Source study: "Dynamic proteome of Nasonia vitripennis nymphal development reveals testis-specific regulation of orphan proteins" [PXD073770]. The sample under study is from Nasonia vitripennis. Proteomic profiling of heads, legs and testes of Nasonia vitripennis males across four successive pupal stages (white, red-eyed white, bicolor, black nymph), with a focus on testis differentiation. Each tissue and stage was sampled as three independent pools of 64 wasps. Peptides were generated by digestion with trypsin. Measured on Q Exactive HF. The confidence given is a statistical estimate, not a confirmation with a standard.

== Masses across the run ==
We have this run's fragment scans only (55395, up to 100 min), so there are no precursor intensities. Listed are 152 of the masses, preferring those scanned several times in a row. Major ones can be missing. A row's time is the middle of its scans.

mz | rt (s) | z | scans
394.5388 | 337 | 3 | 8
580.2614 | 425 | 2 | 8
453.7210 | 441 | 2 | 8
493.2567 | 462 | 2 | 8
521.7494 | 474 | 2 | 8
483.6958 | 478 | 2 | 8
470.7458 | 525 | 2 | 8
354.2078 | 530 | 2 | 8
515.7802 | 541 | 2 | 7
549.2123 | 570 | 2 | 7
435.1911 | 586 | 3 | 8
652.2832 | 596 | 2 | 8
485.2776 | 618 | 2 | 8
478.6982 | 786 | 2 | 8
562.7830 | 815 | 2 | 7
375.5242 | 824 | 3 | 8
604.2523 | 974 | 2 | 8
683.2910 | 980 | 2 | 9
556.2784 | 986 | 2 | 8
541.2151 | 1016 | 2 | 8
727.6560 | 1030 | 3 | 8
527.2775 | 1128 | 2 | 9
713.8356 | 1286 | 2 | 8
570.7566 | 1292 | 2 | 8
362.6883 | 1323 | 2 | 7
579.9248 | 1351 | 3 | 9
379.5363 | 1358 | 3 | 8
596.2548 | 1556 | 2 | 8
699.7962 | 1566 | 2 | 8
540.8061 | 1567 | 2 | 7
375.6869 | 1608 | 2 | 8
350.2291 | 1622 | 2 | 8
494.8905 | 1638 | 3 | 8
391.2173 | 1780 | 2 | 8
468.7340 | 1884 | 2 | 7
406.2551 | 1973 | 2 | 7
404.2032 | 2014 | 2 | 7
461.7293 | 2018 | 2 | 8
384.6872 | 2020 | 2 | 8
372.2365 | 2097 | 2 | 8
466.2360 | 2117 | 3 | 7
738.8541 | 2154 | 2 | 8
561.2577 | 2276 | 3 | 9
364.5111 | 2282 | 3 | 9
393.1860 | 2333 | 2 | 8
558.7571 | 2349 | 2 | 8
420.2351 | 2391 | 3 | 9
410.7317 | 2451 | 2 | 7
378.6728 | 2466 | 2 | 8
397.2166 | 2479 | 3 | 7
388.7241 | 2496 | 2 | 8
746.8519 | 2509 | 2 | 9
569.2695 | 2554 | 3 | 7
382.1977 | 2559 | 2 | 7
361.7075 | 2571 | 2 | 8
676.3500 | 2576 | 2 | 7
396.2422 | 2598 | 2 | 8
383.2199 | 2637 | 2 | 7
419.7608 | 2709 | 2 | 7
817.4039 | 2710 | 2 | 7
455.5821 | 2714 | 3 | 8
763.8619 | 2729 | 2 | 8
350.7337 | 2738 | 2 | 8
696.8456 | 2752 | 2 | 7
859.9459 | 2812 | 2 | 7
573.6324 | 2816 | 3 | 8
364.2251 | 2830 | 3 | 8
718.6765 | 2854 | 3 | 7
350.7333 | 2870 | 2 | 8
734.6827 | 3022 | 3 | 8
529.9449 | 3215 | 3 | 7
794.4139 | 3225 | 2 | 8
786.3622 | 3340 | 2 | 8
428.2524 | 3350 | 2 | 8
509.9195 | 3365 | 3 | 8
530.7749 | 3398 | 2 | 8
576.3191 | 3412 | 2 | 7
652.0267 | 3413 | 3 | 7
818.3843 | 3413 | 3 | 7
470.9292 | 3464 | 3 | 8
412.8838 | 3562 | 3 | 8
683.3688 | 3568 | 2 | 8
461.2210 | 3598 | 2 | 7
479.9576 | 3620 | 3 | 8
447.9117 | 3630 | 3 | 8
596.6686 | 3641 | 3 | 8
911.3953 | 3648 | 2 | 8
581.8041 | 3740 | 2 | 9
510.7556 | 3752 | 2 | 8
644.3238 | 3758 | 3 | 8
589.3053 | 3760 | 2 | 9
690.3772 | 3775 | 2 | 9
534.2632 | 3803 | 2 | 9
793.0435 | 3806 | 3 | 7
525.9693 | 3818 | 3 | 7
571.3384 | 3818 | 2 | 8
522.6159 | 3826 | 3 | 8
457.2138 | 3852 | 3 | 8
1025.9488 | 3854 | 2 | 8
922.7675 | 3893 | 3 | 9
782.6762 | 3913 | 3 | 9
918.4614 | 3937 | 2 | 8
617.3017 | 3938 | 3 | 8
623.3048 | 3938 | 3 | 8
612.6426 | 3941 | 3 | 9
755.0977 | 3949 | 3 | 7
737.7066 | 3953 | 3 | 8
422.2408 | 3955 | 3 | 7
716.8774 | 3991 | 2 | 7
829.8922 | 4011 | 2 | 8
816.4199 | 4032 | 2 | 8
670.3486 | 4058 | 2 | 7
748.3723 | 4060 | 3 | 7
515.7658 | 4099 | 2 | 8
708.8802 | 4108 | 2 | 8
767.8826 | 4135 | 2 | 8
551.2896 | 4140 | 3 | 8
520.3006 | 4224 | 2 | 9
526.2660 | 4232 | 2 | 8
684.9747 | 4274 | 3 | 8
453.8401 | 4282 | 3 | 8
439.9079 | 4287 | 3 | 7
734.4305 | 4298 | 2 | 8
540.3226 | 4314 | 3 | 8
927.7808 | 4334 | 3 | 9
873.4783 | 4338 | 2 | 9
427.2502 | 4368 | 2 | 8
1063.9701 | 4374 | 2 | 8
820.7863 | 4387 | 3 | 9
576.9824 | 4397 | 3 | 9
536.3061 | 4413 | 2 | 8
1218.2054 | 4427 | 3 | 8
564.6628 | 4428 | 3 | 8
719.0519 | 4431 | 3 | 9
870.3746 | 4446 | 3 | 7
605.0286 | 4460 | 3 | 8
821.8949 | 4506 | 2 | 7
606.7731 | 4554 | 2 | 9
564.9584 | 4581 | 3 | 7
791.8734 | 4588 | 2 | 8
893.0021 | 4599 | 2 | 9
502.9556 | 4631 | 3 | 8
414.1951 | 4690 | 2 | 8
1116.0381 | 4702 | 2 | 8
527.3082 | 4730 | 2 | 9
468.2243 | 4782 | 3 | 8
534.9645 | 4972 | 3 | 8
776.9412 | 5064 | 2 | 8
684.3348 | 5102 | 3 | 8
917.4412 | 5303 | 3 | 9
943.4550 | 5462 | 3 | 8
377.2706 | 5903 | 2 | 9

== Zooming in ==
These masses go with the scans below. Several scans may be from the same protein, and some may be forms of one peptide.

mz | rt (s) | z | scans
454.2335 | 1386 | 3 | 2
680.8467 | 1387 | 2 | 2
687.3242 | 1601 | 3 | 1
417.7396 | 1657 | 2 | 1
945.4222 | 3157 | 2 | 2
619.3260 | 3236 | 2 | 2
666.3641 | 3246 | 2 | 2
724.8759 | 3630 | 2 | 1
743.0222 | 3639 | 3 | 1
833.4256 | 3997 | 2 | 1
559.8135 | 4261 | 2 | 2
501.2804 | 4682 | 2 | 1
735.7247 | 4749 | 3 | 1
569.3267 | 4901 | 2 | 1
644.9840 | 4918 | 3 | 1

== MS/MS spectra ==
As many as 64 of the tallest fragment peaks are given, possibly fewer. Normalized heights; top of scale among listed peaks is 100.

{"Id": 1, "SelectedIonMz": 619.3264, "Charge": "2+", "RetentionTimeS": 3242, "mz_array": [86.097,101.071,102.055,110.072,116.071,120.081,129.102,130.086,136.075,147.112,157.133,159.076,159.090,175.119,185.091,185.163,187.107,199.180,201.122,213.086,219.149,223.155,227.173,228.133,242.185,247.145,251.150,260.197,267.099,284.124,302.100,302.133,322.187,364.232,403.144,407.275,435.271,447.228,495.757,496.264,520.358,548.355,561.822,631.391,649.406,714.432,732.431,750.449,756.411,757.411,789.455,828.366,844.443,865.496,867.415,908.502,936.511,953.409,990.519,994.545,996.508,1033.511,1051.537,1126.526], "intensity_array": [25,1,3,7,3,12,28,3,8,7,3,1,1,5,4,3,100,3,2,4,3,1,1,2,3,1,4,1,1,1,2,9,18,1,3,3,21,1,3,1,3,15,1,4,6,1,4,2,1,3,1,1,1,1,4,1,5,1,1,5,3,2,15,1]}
Possible peptides:
#1 ALHLLTTGEDPA (confident)
Ions assigned:
86.10  imm L/I
102.06  imm E
110.07  imm H
157.13  a2
159.08  internal TG
185.09  internal DP-CO
187.11  y2
199.18  internal LL-CO
213.09  internal DP
223.16  internal LH-CO
227.17  internal LL
251.15  internal LH
284.12  y3-H2O
302.10  internal GED
302.13  y3
322.19  b3
364.23  internal LHL
403.14  internal TGED
407.28  a4
435.27  b4
520.36  a5
548.36  b5
631.39  b6-H2O
649.41  b6
732.43  b7-H2O
750.45  b7
789.46  b8-H2O
936.51  b9
1051.54  b10

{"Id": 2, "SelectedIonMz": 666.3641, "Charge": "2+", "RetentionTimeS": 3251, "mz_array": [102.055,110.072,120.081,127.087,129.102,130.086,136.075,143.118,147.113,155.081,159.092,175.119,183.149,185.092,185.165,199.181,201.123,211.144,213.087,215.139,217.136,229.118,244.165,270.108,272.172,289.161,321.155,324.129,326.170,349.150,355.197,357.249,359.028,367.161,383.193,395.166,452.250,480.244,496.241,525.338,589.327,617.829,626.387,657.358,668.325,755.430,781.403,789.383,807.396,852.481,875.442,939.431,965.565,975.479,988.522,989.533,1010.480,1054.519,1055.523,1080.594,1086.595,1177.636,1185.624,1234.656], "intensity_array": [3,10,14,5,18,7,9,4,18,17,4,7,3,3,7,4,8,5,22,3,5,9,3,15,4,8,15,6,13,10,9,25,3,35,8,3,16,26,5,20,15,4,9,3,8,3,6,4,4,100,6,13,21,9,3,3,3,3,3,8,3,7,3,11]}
Possible peptides:
#1 PGPDLPETPAPLK (confident)
Ions assigned:
102.06  imm E
127.09  a2
129.10  y1-H2O
130.09  y1-NH3
147.11  y1
155.08  b2
183.15  internal LP-CO
185.09  internal PD-CO
201.12  internal DL-CO
211.14  internal LP
213.09  internal PD
229.12  internal DL
270.11  internal GPD
326.17  internal PDL
349.15  b4-H2O
357.25  y3
367.16  b4
383.19  internal GPDL
452.25  a5
480.24  b5
496.24  internal PETPA
525.34  y5
589.33  y11^2+
626.39  y6
657.36  parent-H2O^2+
755.43  y7
789.38  b8-H2O
852.48  y8
965.57  y9
975.48  b10
1054.52  b11-H2O
1055.52  b11-H2O isotope
1080.59  y10
1177.64  y11
1185.62  b12
1234.66  y12

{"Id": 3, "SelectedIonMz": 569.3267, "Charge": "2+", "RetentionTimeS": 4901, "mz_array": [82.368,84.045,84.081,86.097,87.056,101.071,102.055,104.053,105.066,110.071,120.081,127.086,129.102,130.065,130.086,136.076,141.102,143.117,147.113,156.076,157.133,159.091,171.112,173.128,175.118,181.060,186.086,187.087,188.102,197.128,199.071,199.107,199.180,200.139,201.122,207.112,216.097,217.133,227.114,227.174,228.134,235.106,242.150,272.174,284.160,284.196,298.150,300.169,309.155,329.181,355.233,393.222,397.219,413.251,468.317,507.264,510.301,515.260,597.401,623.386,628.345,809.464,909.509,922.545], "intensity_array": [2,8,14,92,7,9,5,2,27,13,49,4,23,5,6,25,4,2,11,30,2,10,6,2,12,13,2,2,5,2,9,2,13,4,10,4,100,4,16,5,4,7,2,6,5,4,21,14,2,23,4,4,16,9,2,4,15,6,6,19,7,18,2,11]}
Possible peptides:
#1 SQLWLLVAAH (confident)
Ions assigned:
84.05  imm Q-NH3
86.10  imm L/I
101.07  imm Q
110.07  imm H
143.12  internal VA-CO
156.08  y1
159.09  imm W
171.11  internal VA
188.10  a2
199.07  b2-NH3
199.18  internal LL-CO
216.10  b2
227.11  y2
227.17  internal LL
242.15  internal QL
272.17  internal LW-CO
284.20  internal LVA
298.15  y3
300.17  internal LW
329.18  b3
355.23  internal LVAA
397.22  y4
413.25  internal LWL
510.30  y5
515.26  b4
623.39  y6
628.35  b5
809.46  y7
922.55  y8

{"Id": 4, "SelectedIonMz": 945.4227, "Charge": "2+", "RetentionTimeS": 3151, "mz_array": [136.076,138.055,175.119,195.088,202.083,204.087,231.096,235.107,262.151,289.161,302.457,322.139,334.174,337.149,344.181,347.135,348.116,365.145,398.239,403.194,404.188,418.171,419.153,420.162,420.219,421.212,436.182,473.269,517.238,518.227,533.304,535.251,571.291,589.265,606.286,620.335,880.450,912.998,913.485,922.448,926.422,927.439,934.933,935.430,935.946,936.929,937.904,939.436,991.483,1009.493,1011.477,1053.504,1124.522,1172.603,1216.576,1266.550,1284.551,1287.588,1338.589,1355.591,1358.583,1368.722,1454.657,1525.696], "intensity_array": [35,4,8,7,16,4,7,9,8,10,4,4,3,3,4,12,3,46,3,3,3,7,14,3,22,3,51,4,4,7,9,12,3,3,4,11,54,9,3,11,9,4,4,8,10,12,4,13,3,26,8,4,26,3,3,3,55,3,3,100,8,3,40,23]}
Possible peptides:
#1 NSYAVAC[Carbamidomethyl]DEPYSLGTSR (confident)
Ions assigned:
136.08  imm Y
175.12  y1
202.08  b2
235.11  internal YA
262.15  y2
322.14  internal SYA
334.17  internal YAV
337.15  a3
347.14  b3-H2O
348.12  b3-NH3
365.15  b3
403.19  y4-NH3
418.17  b4-H2O
419.15  b4-NH3
420.22  y4
436.18  b4
517.24  b5-H2O
518.23  b5-NH3
533.30  y5
535.25  b5
589.27  b6-NH3
606.29  b6
620.34  y6
880.45  y8
991.48  y9-H2O
1009.49  y9
1124.52  y10
1266.55  y11-H2O
1284.55  y11
1355.59  y12
1454.66  y13
1525.70  y14

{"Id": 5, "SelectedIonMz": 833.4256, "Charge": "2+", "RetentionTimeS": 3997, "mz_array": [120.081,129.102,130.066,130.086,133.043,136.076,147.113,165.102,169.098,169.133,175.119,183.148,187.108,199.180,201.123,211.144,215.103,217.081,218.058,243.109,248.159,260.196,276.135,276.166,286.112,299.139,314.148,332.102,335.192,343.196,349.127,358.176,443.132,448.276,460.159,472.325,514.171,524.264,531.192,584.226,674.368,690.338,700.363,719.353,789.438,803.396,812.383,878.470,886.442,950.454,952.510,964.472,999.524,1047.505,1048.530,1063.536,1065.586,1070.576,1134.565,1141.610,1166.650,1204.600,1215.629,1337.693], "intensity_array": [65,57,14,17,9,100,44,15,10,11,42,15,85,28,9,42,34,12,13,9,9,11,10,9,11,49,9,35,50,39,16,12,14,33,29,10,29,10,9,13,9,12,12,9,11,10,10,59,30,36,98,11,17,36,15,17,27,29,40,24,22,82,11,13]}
Possible peptides:
#1 DVNGNTIYNQVLSTK (confident)
Ions assigned:
129.10  y1-H2O
130.09  y1-NH3
136.08  imm Y
147.11  y1
187.11  a2
215.10  b2
248.16  y2
286.11  internal NGN
335.19  y3
448.28  y4
584.23  b6-NH3
789.44  y7
952.51  y8
1065.59  y9
1166.65  y10
1337.69  y12

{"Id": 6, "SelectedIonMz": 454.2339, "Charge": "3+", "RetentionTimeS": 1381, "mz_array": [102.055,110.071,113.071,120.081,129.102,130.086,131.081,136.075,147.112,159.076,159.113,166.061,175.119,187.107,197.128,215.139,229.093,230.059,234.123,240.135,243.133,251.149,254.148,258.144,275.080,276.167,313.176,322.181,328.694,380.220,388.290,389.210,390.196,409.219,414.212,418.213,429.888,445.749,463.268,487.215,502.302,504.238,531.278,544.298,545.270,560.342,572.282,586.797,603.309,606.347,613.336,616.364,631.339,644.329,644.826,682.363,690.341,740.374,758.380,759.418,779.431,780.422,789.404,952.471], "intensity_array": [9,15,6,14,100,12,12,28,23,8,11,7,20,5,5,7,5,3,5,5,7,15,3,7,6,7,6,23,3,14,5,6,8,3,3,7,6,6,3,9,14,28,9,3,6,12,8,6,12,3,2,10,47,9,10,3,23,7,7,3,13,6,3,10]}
Possible peptides:
#1 GTIHYVSVNNEK (confident)
Ions assigned:
102.06  imm E
110.07  imm H
129.10  y1-H2O
130.09  y1-NH3
131.08  a2
136.08  imm Y
147.11  y1
159.08  b2
254.15  b3-H2O
258.14  y2-H2O
390.20  y3
409.22  b4
414.21  internal IHY
487.22  y4-NH3
504.24  y4
545.27  y9^2+
572.28  b5
603.31  y5
690.34  y6
740.37  b7-H2O
758.38  b7
789.40  y7
952.47  y8

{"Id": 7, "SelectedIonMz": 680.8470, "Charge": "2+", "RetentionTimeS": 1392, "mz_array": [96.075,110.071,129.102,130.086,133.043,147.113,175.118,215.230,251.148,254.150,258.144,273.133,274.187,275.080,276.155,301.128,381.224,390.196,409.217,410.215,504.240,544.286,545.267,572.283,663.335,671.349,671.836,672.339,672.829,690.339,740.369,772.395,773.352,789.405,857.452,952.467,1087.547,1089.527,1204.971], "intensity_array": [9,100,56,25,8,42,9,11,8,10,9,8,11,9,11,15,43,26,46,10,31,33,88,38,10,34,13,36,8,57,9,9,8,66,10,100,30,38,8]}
The same neutral mass as scan 6, in a different charge state and at about the same time. Recurring here: scan 6's b5, y1, y3, y4, y6, y7, y8 and y9^2+.
Possible peptides:
#1 GTIHYVSVNNEK (confident)
Ions assigned:
110.07  imm H
129.10  y1-H2O
130.09  y1-NH3
147.11  y1
251.15  internal IH
254.15  b3-H2O
258.14  y2-H2O
273.13  internal HY-CO
276.16  y2
301.13  internal HY
381.22  a4
390.20  y3
409.22  b4
504.24  y4
544.29  a5
545.27  y9^2+
572.28  b5
671.35  b6
671.84  parent-H2O^2+
690.34  y6
740.37  b7-H2O
789.41  y7
857.45  b8
952.47  y8
1089.53  y9

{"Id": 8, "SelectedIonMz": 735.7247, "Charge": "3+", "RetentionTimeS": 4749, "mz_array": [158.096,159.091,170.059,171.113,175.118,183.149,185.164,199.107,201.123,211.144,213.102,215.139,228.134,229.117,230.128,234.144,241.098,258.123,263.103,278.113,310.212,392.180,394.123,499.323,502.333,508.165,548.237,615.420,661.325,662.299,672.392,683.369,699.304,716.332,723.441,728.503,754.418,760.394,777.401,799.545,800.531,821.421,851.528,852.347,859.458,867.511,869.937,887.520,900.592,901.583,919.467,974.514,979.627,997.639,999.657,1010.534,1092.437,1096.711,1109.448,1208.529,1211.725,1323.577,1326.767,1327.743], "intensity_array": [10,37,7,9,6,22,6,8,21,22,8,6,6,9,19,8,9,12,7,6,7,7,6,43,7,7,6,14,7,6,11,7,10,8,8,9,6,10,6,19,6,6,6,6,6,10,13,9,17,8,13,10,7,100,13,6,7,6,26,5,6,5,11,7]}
Possible peptides:
#1 WAGSSLNYDDVPTAILNLKK (confident)
Ions assigned:
159.09  imm W
171.11  internal PT-CO
199.11  internal PT
201.12  internal SL
228.13  internal LN
230.13  a2
258.12  b2
278.11  internal NY
394.12  internal YDD
499.32  y9^2+
502.33  y4
508.17  internal NYDD
615.42  y5
699.30  b7-NH3
716.33  b7
728.50  y6
799.55  y7
900.59  y8
974.51  y18^2+
979.63  y9-H2O
997.64  y9
1092.44  b10-NH3
1096.71  y10
1109.45  b10
1208.53  b11
1211.73  y11
1326.77  y12

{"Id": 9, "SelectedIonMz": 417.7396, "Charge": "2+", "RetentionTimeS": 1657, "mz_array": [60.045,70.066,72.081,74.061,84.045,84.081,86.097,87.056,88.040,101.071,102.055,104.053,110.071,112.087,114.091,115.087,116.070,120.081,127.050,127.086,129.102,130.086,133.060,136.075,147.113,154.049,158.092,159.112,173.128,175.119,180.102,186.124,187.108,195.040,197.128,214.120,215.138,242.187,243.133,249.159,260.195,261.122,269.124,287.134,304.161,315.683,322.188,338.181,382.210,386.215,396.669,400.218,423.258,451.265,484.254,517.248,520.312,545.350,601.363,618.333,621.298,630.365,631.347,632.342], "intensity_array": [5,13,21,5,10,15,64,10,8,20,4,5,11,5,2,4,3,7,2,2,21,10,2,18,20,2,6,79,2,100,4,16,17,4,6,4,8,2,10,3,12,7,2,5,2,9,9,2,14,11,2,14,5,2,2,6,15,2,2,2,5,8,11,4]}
Possible peptides:
#1 SVQPYLK (confident)
Ions assigned:
60.05  a1
70.07  imm P
72.08  imm V
84.05  imm Q-NH3
84.08  imm K-NH3
86.10  imm L/I
101.07  imm Q
129.10  y1-H2O
130.09  y1-NH3
136.08  imm Y
147.11  y1
159.11  a2
187.11  b2
242.19  y2-H2O
260.20  y2
261.12  internal PY
423.26  y3
520.31  y4
631.35  y5-NH3

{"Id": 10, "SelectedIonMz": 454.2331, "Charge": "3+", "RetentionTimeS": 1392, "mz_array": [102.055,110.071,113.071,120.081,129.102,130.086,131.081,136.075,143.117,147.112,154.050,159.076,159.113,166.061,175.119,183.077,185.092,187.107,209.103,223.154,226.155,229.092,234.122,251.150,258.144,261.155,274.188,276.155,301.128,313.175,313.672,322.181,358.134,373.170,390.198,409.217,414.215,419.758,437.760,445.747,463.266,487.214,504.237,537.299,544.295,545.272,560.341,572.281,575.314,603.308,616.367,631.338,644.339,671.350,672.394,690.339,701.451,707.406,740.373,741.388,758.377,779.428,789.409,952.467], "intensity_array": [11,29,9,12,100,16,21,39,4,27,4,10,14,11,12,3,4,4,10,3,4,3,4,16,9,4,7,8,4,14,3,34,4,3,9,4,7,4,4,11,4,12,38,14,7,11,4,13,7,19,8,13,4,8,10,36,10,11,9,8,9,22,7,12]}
The same neutral mass as scan 7, at another charge and at about the same time. Recurring here: scan 7's y1, y2, y3, y4, y6, y7, y8 and y9^2+.
Possible peptides:
#1 GTIHYVSVNNEK (confident)
Ions assigned:
102.06  imm E
110.07  imm H
129.10  y1-H2O
130.09  y1-NH3
131.08  a2
136.08  imm Y
147.11  y1
159.08  b2
159.11  internal VS-CO
187.11  internal VS
223.15  internal IH-CO
229.09  internal NN
251.15  internal IH
258.14  y2-H2O
276.16  y2
301.13  internal HY
358.13  internal NNE
373.17  y3-NH3
390.20  y3
409.22  b4
414.22  internal IHY
487.21  y4-NH3
504.24  y4
545.27  y9^2+
572.28  b5
603.31  y5
671.35  b6
690.34  y6
740.37  b7-H2O
758.38  b7
789.41  y7
952.47  y8

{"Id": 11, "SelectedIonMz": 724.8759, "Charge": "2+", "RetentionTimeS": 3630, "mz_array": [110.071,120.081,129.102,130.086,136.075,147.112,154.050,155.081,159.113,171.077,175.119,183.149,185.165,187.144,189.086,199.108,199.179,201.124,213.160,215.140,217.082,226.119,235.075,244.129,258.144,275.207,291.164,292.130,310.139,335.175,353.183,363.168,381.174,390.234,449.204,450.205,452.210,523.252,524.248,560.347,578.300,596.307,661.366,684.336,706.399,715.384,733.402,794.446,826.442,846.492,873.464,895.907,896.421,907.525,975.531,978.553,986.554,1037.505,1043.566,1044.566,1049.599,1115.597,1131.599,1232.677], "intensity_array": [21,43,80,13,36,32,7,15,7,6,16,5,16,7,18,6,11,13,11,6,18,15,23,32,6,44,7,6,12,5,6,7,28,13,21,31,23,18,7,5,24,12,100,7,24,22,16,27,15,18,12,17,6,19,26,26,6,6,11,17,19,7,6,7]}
Possible peptides:
#1 SETGVELTVELSGK (probable)
Ions assigned:
129.10  y1-H2O
130.09  y1-NH3
147.11  y1
189.09  a2
217.08  b2
291.16  y3
733.40  y7
846.49  y8
975.53  y9
1232.68  y12

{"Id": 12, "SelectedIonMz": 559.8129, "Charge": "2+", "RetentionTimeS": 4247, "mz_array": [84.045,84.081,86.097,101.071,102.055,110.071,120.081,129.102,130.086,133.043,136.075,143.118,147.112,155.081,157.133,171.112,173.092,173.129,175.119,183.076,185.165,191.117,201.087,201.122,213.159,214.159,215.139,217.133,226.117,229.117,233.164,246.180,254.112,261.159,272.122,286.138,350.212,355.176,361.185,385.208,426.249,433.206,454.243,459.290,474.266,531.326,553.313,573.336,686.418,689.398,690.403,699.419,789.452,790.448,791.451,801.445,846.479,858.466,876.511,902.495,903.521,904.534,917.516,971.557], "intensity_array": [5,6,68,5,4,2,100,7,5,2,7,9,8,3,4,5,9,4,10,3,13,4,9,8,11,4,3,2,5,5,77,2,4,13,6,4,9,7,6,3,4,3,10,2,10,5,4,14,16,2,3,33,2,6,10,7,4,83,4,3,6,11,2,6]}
Possible peptides:
#1 FIGDLVIGER (confident)
Ions assigned:
84.05  imm E-H2O
86.10  imm L/I
102.06  imm E
120.08  imm F
143.12  internal IG-CO
171.11  internal IG
175.12  y1
185.17  internal LV-CO
201.12  internal DL-CO
213.16  internal LV
229.12  internal DL
233.16  a2
261.16  b2
286.14  internal IGD
361.19  y3
385.21  internal GDLV
433.21  b4
474.27  y4
573.34  y5
686.42  y6
801.45  y7
858.47  y8
971.56  y9

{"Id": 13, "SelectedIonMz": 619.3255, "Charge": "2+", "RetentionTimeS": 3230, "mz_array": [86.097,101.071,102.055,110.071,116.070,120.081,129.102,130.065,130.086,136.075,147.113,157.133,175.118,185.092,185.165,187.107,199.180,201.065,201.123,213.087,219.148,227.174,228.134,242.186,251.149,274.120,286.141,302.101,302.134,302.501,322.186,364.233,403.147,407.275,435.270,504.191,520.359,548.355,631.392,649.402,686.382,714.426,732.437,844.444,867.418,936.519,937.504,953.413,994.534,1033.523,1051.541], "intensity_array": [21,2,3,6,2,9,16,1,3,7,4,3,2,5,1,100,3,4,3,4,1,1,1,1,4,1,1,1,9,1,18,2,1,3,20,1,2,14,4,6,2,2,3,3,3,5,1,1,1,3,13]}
The same precursor as scan 1 and at about the same time. Recurring here: scan 1's b3, b4, b5, b6, b9, b10, y2 and y3.
Possible peptides:
#1 ALHLLTTGEDPA (confident)
Ions assigned:
86.10  imm L/I
102.06  imm E
110.07  imm H
157.13  a2
185.09  internal DP-CO
187.11  y2
199.18  internal LL-CO
213.09  internal DP
227.17  internal LL
251.15  internal LH
302.13  y3
322.19  b3
364.23  internal LHL
403.15  internal TGED
407.28  a4
435.27  b4
520.36  a5
548.36  b5
631.39  b6-H2O
649.40  b6
732.44  b7-H2O
936.52  b9
1033.52  b10-H2O
1051.54  b10

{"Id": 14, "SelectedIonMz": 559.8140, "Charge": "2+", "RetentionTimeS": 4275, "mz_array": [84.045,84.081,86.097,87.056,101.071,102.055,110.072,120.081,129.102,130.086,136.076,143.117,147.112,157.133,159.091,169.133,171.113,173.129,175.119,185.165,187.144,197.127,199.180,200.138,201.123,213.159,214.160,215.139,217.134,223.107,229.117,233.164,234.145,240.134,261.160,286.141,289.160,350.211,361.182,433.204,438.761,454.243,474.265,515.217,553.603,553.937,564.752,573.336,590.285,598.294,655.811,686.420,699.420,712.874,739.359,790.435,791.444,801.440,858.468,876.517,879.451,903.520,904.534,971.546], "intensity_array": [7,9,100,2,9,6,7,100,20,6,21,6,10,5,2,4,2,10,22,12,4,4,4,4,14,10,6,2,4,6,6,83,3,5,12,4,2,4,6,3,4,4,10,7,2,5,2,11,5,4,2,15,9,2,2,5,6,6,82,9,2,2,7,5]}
The same precursor as scan 12 and at about the same time. Shared peaks include scan 12's y1, y3, y4, y5, y6, y7, y8 and y9.
Possible peptides:
#1 FIGDLVIGER (confident)
Ions assigned:
84.05  imm E-H2O
86.10  imm L/I
102.06  imm E
120.08  imm F
143.12  internal IG-CO
171.11  internal IG
175.12  y1
185.17  internal LV-CO
201.12  internal DL-CO
213.16  internal LV
229.12  internal DL
233.16  a2
261.16  b2
286.14  internal IGD
361.18  y3
433.20  b4
474.27  y4
573.34  y5
686.42  y6
801.44  y7
858.47  y8
971.55  y9

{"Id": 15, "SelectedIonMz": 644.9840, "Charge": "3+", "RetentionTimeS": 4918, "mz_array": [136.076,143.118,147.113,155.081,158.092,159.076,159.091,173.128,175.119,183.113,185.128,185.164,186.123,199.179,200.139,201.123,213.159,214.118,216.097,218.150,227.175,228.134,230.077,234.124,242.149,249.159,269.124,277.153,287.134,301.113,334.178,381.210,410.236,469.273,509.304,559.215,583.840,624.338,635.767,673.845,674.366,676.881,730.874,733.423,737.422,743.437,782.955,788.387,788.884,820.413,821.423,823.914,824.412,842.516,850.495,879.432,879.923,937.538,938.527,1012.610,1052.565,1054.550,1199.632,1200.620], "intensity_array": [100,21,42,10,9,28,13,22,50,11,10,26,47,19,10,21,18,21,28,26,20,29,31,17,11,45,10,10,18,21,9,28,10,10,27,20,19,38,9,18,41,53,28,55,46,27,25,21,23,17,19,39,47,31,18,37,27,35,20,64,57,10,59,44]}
Possible peptides:
#1 ASQADNFFDSLIDKYAK (confident)
Ions assigned:
136.08  imm Y
147.11  y1
159.08  b2
200.14  y2-H2O
201.12  y2-NH3
218.15  y2
269.12  b3-H2O
287.13  b3
301.11  internal ADN
381.21  y3
469.27  y8^2+
509.30  y4
624.34  y5
673.85  y11^2+
730.87  y12^2+
737.42  y6
788.39  y13^2+
788.88  y13^2+ isotope
823.91  y14^2+
824.41  y14^2+ isotope
850.50  y7
879.43  y15-NH3^2+
937.54  y8
1052.57  y9
1199.63  y10

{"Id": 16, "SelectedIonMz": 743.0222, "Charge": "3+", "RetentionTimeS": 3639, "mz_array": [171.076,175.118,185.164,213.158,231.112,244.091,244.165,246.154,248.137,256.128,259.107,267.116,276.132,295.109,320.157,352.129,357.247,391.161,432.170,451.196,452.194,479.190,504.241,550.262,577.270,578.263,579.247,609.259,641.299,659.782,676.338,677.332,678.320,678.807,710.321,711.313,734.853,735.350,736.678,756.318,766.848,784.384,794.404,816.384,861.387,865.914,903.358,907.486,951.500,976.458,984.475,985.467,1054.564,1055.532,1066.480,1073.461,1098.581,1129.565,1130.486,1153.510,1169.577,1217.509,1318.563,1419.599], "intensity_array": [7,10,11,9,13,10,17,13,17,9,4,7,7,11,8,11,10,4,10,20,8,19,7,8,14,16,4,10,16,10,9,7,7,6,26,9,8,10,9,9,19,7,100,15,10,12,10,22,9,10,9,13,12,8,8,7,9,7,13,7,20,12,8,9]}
Possible peptides: no reliable match
Several fragments fit a peptide of similar m/z: QFGYVVLTTSGGIM[Oxidation]DHEEAR, 3+, precursor 742.69. Ions: y1 175.12, y2 246.15, b2 276.13, y4 504.24, y5 641.30, y7 903.36, y9 1073.46, y10 1130.49, y12 1318.56

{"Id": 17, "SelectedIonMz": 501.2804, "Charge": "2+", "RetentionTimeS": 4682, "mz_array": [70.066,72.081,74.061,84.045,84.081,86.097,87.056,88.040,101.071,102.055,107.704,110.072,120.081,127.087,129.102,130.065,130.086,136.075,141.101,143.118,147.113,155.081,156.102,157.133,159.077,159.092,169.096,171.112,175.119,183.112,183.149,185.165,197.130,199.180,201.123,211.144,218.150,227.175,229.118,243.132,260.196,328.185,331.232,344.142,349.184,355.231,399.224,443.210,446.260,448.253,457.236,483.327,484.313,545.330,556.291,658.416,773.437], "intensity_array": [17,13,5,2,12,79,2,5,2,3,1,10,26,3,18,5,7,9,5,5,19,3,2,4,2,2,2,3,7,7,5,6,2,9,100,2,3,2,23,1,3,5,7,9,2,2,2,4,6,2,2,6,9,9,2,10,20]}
Possible peptides:
#1 DLDLVDLAK (confident)
Ions assigned:
72.08  imm V
84.08  imm K-NH3
86.10  imm L/I
88.04  a1
129.10  y1-H2O
130.09  y1-NH3
147.11  y1
201.12  a2
218.15  y2
229.12  b2
328.19  internal DLV
331.23  y3
344.14  b3
399.22  internal VDLA
443.21  internal DLVD
446.26  y4
457.24  b4
545.33  y5
556.29  b5
658.42  y6
773.44  y7

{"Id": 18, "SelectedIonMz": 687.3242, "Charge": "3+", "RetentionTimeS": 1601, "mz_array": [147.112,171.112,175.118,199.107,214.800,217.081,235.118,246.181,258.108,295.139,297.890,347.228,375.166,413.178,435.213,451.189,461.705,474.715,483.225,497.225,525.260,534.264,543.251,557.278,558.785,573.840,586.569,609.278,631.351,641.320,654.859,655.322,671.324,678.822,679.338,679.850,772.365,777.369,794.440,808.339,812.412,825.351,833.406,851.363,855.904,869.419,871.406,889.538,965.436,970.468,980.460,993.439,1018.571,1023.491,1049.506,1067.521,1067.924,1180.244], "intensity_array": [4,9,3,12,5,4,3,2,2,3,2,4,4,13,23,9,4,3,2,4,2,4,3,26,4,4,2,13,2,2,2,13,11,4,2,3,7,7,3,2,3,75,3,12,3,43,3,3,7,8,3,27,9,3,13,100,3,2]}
Possible peptides:
#1 SEPHPYNPAPTPTNPGNNR (confident)
Ions assigned:
171.11  internal PT-CO
175.12  y1
199.11  internal PT
217.08  b2
235.12  internal PH
375.17  internal PYN
413.18  b7^2+
435.21  y8^2+
451.19  b4
461.71  b8^2+
497.23  b9^2+
525.26  y10-H2O^2+
534.26  y10^2+
543.25  internal PYNPA
557.28  y5
609.28  internal PHPYN
671.32  y6
772.37  y7
825.35  b7
869.42  y8
970.47  y9
993.44  b9
1049.51  y10-H2O
1067.52  y10

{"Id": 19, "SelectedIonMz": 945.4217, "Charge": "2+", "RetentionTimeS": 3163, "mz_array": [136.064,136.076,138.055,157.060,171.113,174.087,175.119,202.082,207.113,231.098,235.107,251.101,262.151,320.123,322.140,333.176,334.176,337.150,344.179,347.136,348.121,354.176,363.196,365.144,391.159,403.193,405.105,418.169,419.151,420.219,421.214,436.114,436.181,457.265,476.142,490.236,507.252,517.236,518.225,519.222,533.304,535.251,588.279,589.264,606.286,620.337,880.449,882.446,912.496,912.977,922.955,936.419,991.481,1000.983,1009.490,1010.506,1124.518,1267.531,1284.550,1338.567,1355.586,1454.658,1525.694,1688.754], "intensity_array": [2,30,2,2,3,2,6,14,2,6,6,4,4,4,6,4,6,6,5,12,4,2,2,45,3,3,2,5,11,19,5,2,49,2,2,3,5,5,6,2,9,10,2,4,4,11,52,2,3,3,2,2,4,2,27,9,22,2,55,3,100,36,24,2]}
The same precursor as scan 4 and at about the same time. Recurring here: scan 4's y6, y8, y9, y10, y11, y12, y13 and y14.
Possible peptides:
#1 NSYAVAC[Carbamidomethyl]DEPYSLGTSR (confident)
Ions assigned:
136.08  imm Y
171.11  internal AV
174.09  a2
175.12  y1
202.08  b2
207.11  internal YA-CO
235.11  internal YA
251.10  internal SY
262.15  y2
322.14  internal SYA
334.18  internal YAV
337.15  a3
347.14  b3-H2O
348.12  b3-NH3
363.20  y3
365.14  b3
403.19  y4-NH3
405.11  internal C[Carbamidomethyl]DE
418.17  b4-H2O
419.15  b4-NH3
420.22  y4
436.18  b4
476.14  internal AC[Carbamidomethyl]DE
507.25  a5
517.24  b5-H2O
518.23  b5-NH3
533.30  y5
535.25  b5
588.28  b6-H2O
589.26  b6-NH3
606.29  b6
620.34  y6
880.45  y8
936.42  parent-H2O^2+
991.48  y9-H2O
1009.49  y9
1124.52  y10
1267.53  y11-NH3
1284.55  y11
1338.57  y12-NH3
1355.59  y12
1454.66  y13
1525.69  y14
1688.75  y15

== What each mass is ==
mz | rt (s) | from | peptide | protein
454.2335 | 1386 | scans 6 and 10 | GTIHYVSVNNEK | Uncharacterized protein (A0A7M7G9G1)
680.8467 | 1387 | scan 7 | GTIHYVSVNNEK | Uncharacterized protein (A0A7M7G9G1)
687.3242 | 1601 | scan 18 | SEPHPYNPAPTPTNPGNNR | Uncharacterized protein (A0A7M7Q159)
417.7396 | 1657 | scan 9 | SVQPYLK | Uncharacterized protein (A0A7M7Q159)
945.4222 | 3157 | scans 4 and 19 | NSYAVAC[Carbamidomethyl]DEPYSLGTSR | Uncharacterized protein (A0A7M7G9G1)
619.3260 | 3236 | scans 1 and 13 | ALHLLTTGEDPA | Uncharacterized protein (A0A7M7Q159)
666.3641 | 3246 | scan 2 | PGPDLPETPAPLK | Uncharacterized protein (A0A7M7Q159)
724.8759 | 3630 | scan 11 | SETGVELTVELSGK | Uncharacterized protein (A0A7M7Q159)
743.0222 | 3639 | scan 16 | unassigned | -
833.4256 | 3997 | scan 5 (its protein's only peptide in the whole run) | DVNGNTIYNQVLSTK | Glucosylceramidase (A0A7M7QJP3) (rests on one peptide)
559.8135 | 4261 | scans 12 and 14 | FIGDLVIGER | Uncharacterized protein (A0A7M7G9G1)
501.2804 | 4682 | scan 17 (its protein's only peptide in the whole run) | DLDLVDLAK | ADP-ribosylhydrolase ARH3 (A0A7M7GCV5) (rests on one peptide)
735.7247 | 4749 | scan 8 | WAGSSLNYDDVPTAILNLKK | Uncharacterized protein (A0A7M7Q159)
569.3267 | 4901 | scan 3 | SQLWLLVAAH | Uncharacterized protein (A0A7M7G9G1)
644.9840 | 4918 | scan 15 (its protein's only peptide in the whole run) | ASQADNFFDSLIDKYAK | J domain-containing protein (A0A7M7G3W1) (rests on one peptide)

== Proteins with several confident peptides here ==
- Scans 1, 2, 8, 9, 11, 13 and 18: 6 peptides of Uncharacterized protein (A0A7M7Q159). These scans cover residues 2-21, 339-357, 369-382 and 389-420 of its 420 residues.
- Scans 3, 4, 6, 7, 10, 12, 14 and 19: 4 peptides of Uncharacterized protein (100123179, A0A7M7G9G1). These scans cover residues 60-69, 101-129 and 142-151 of its 151 residues.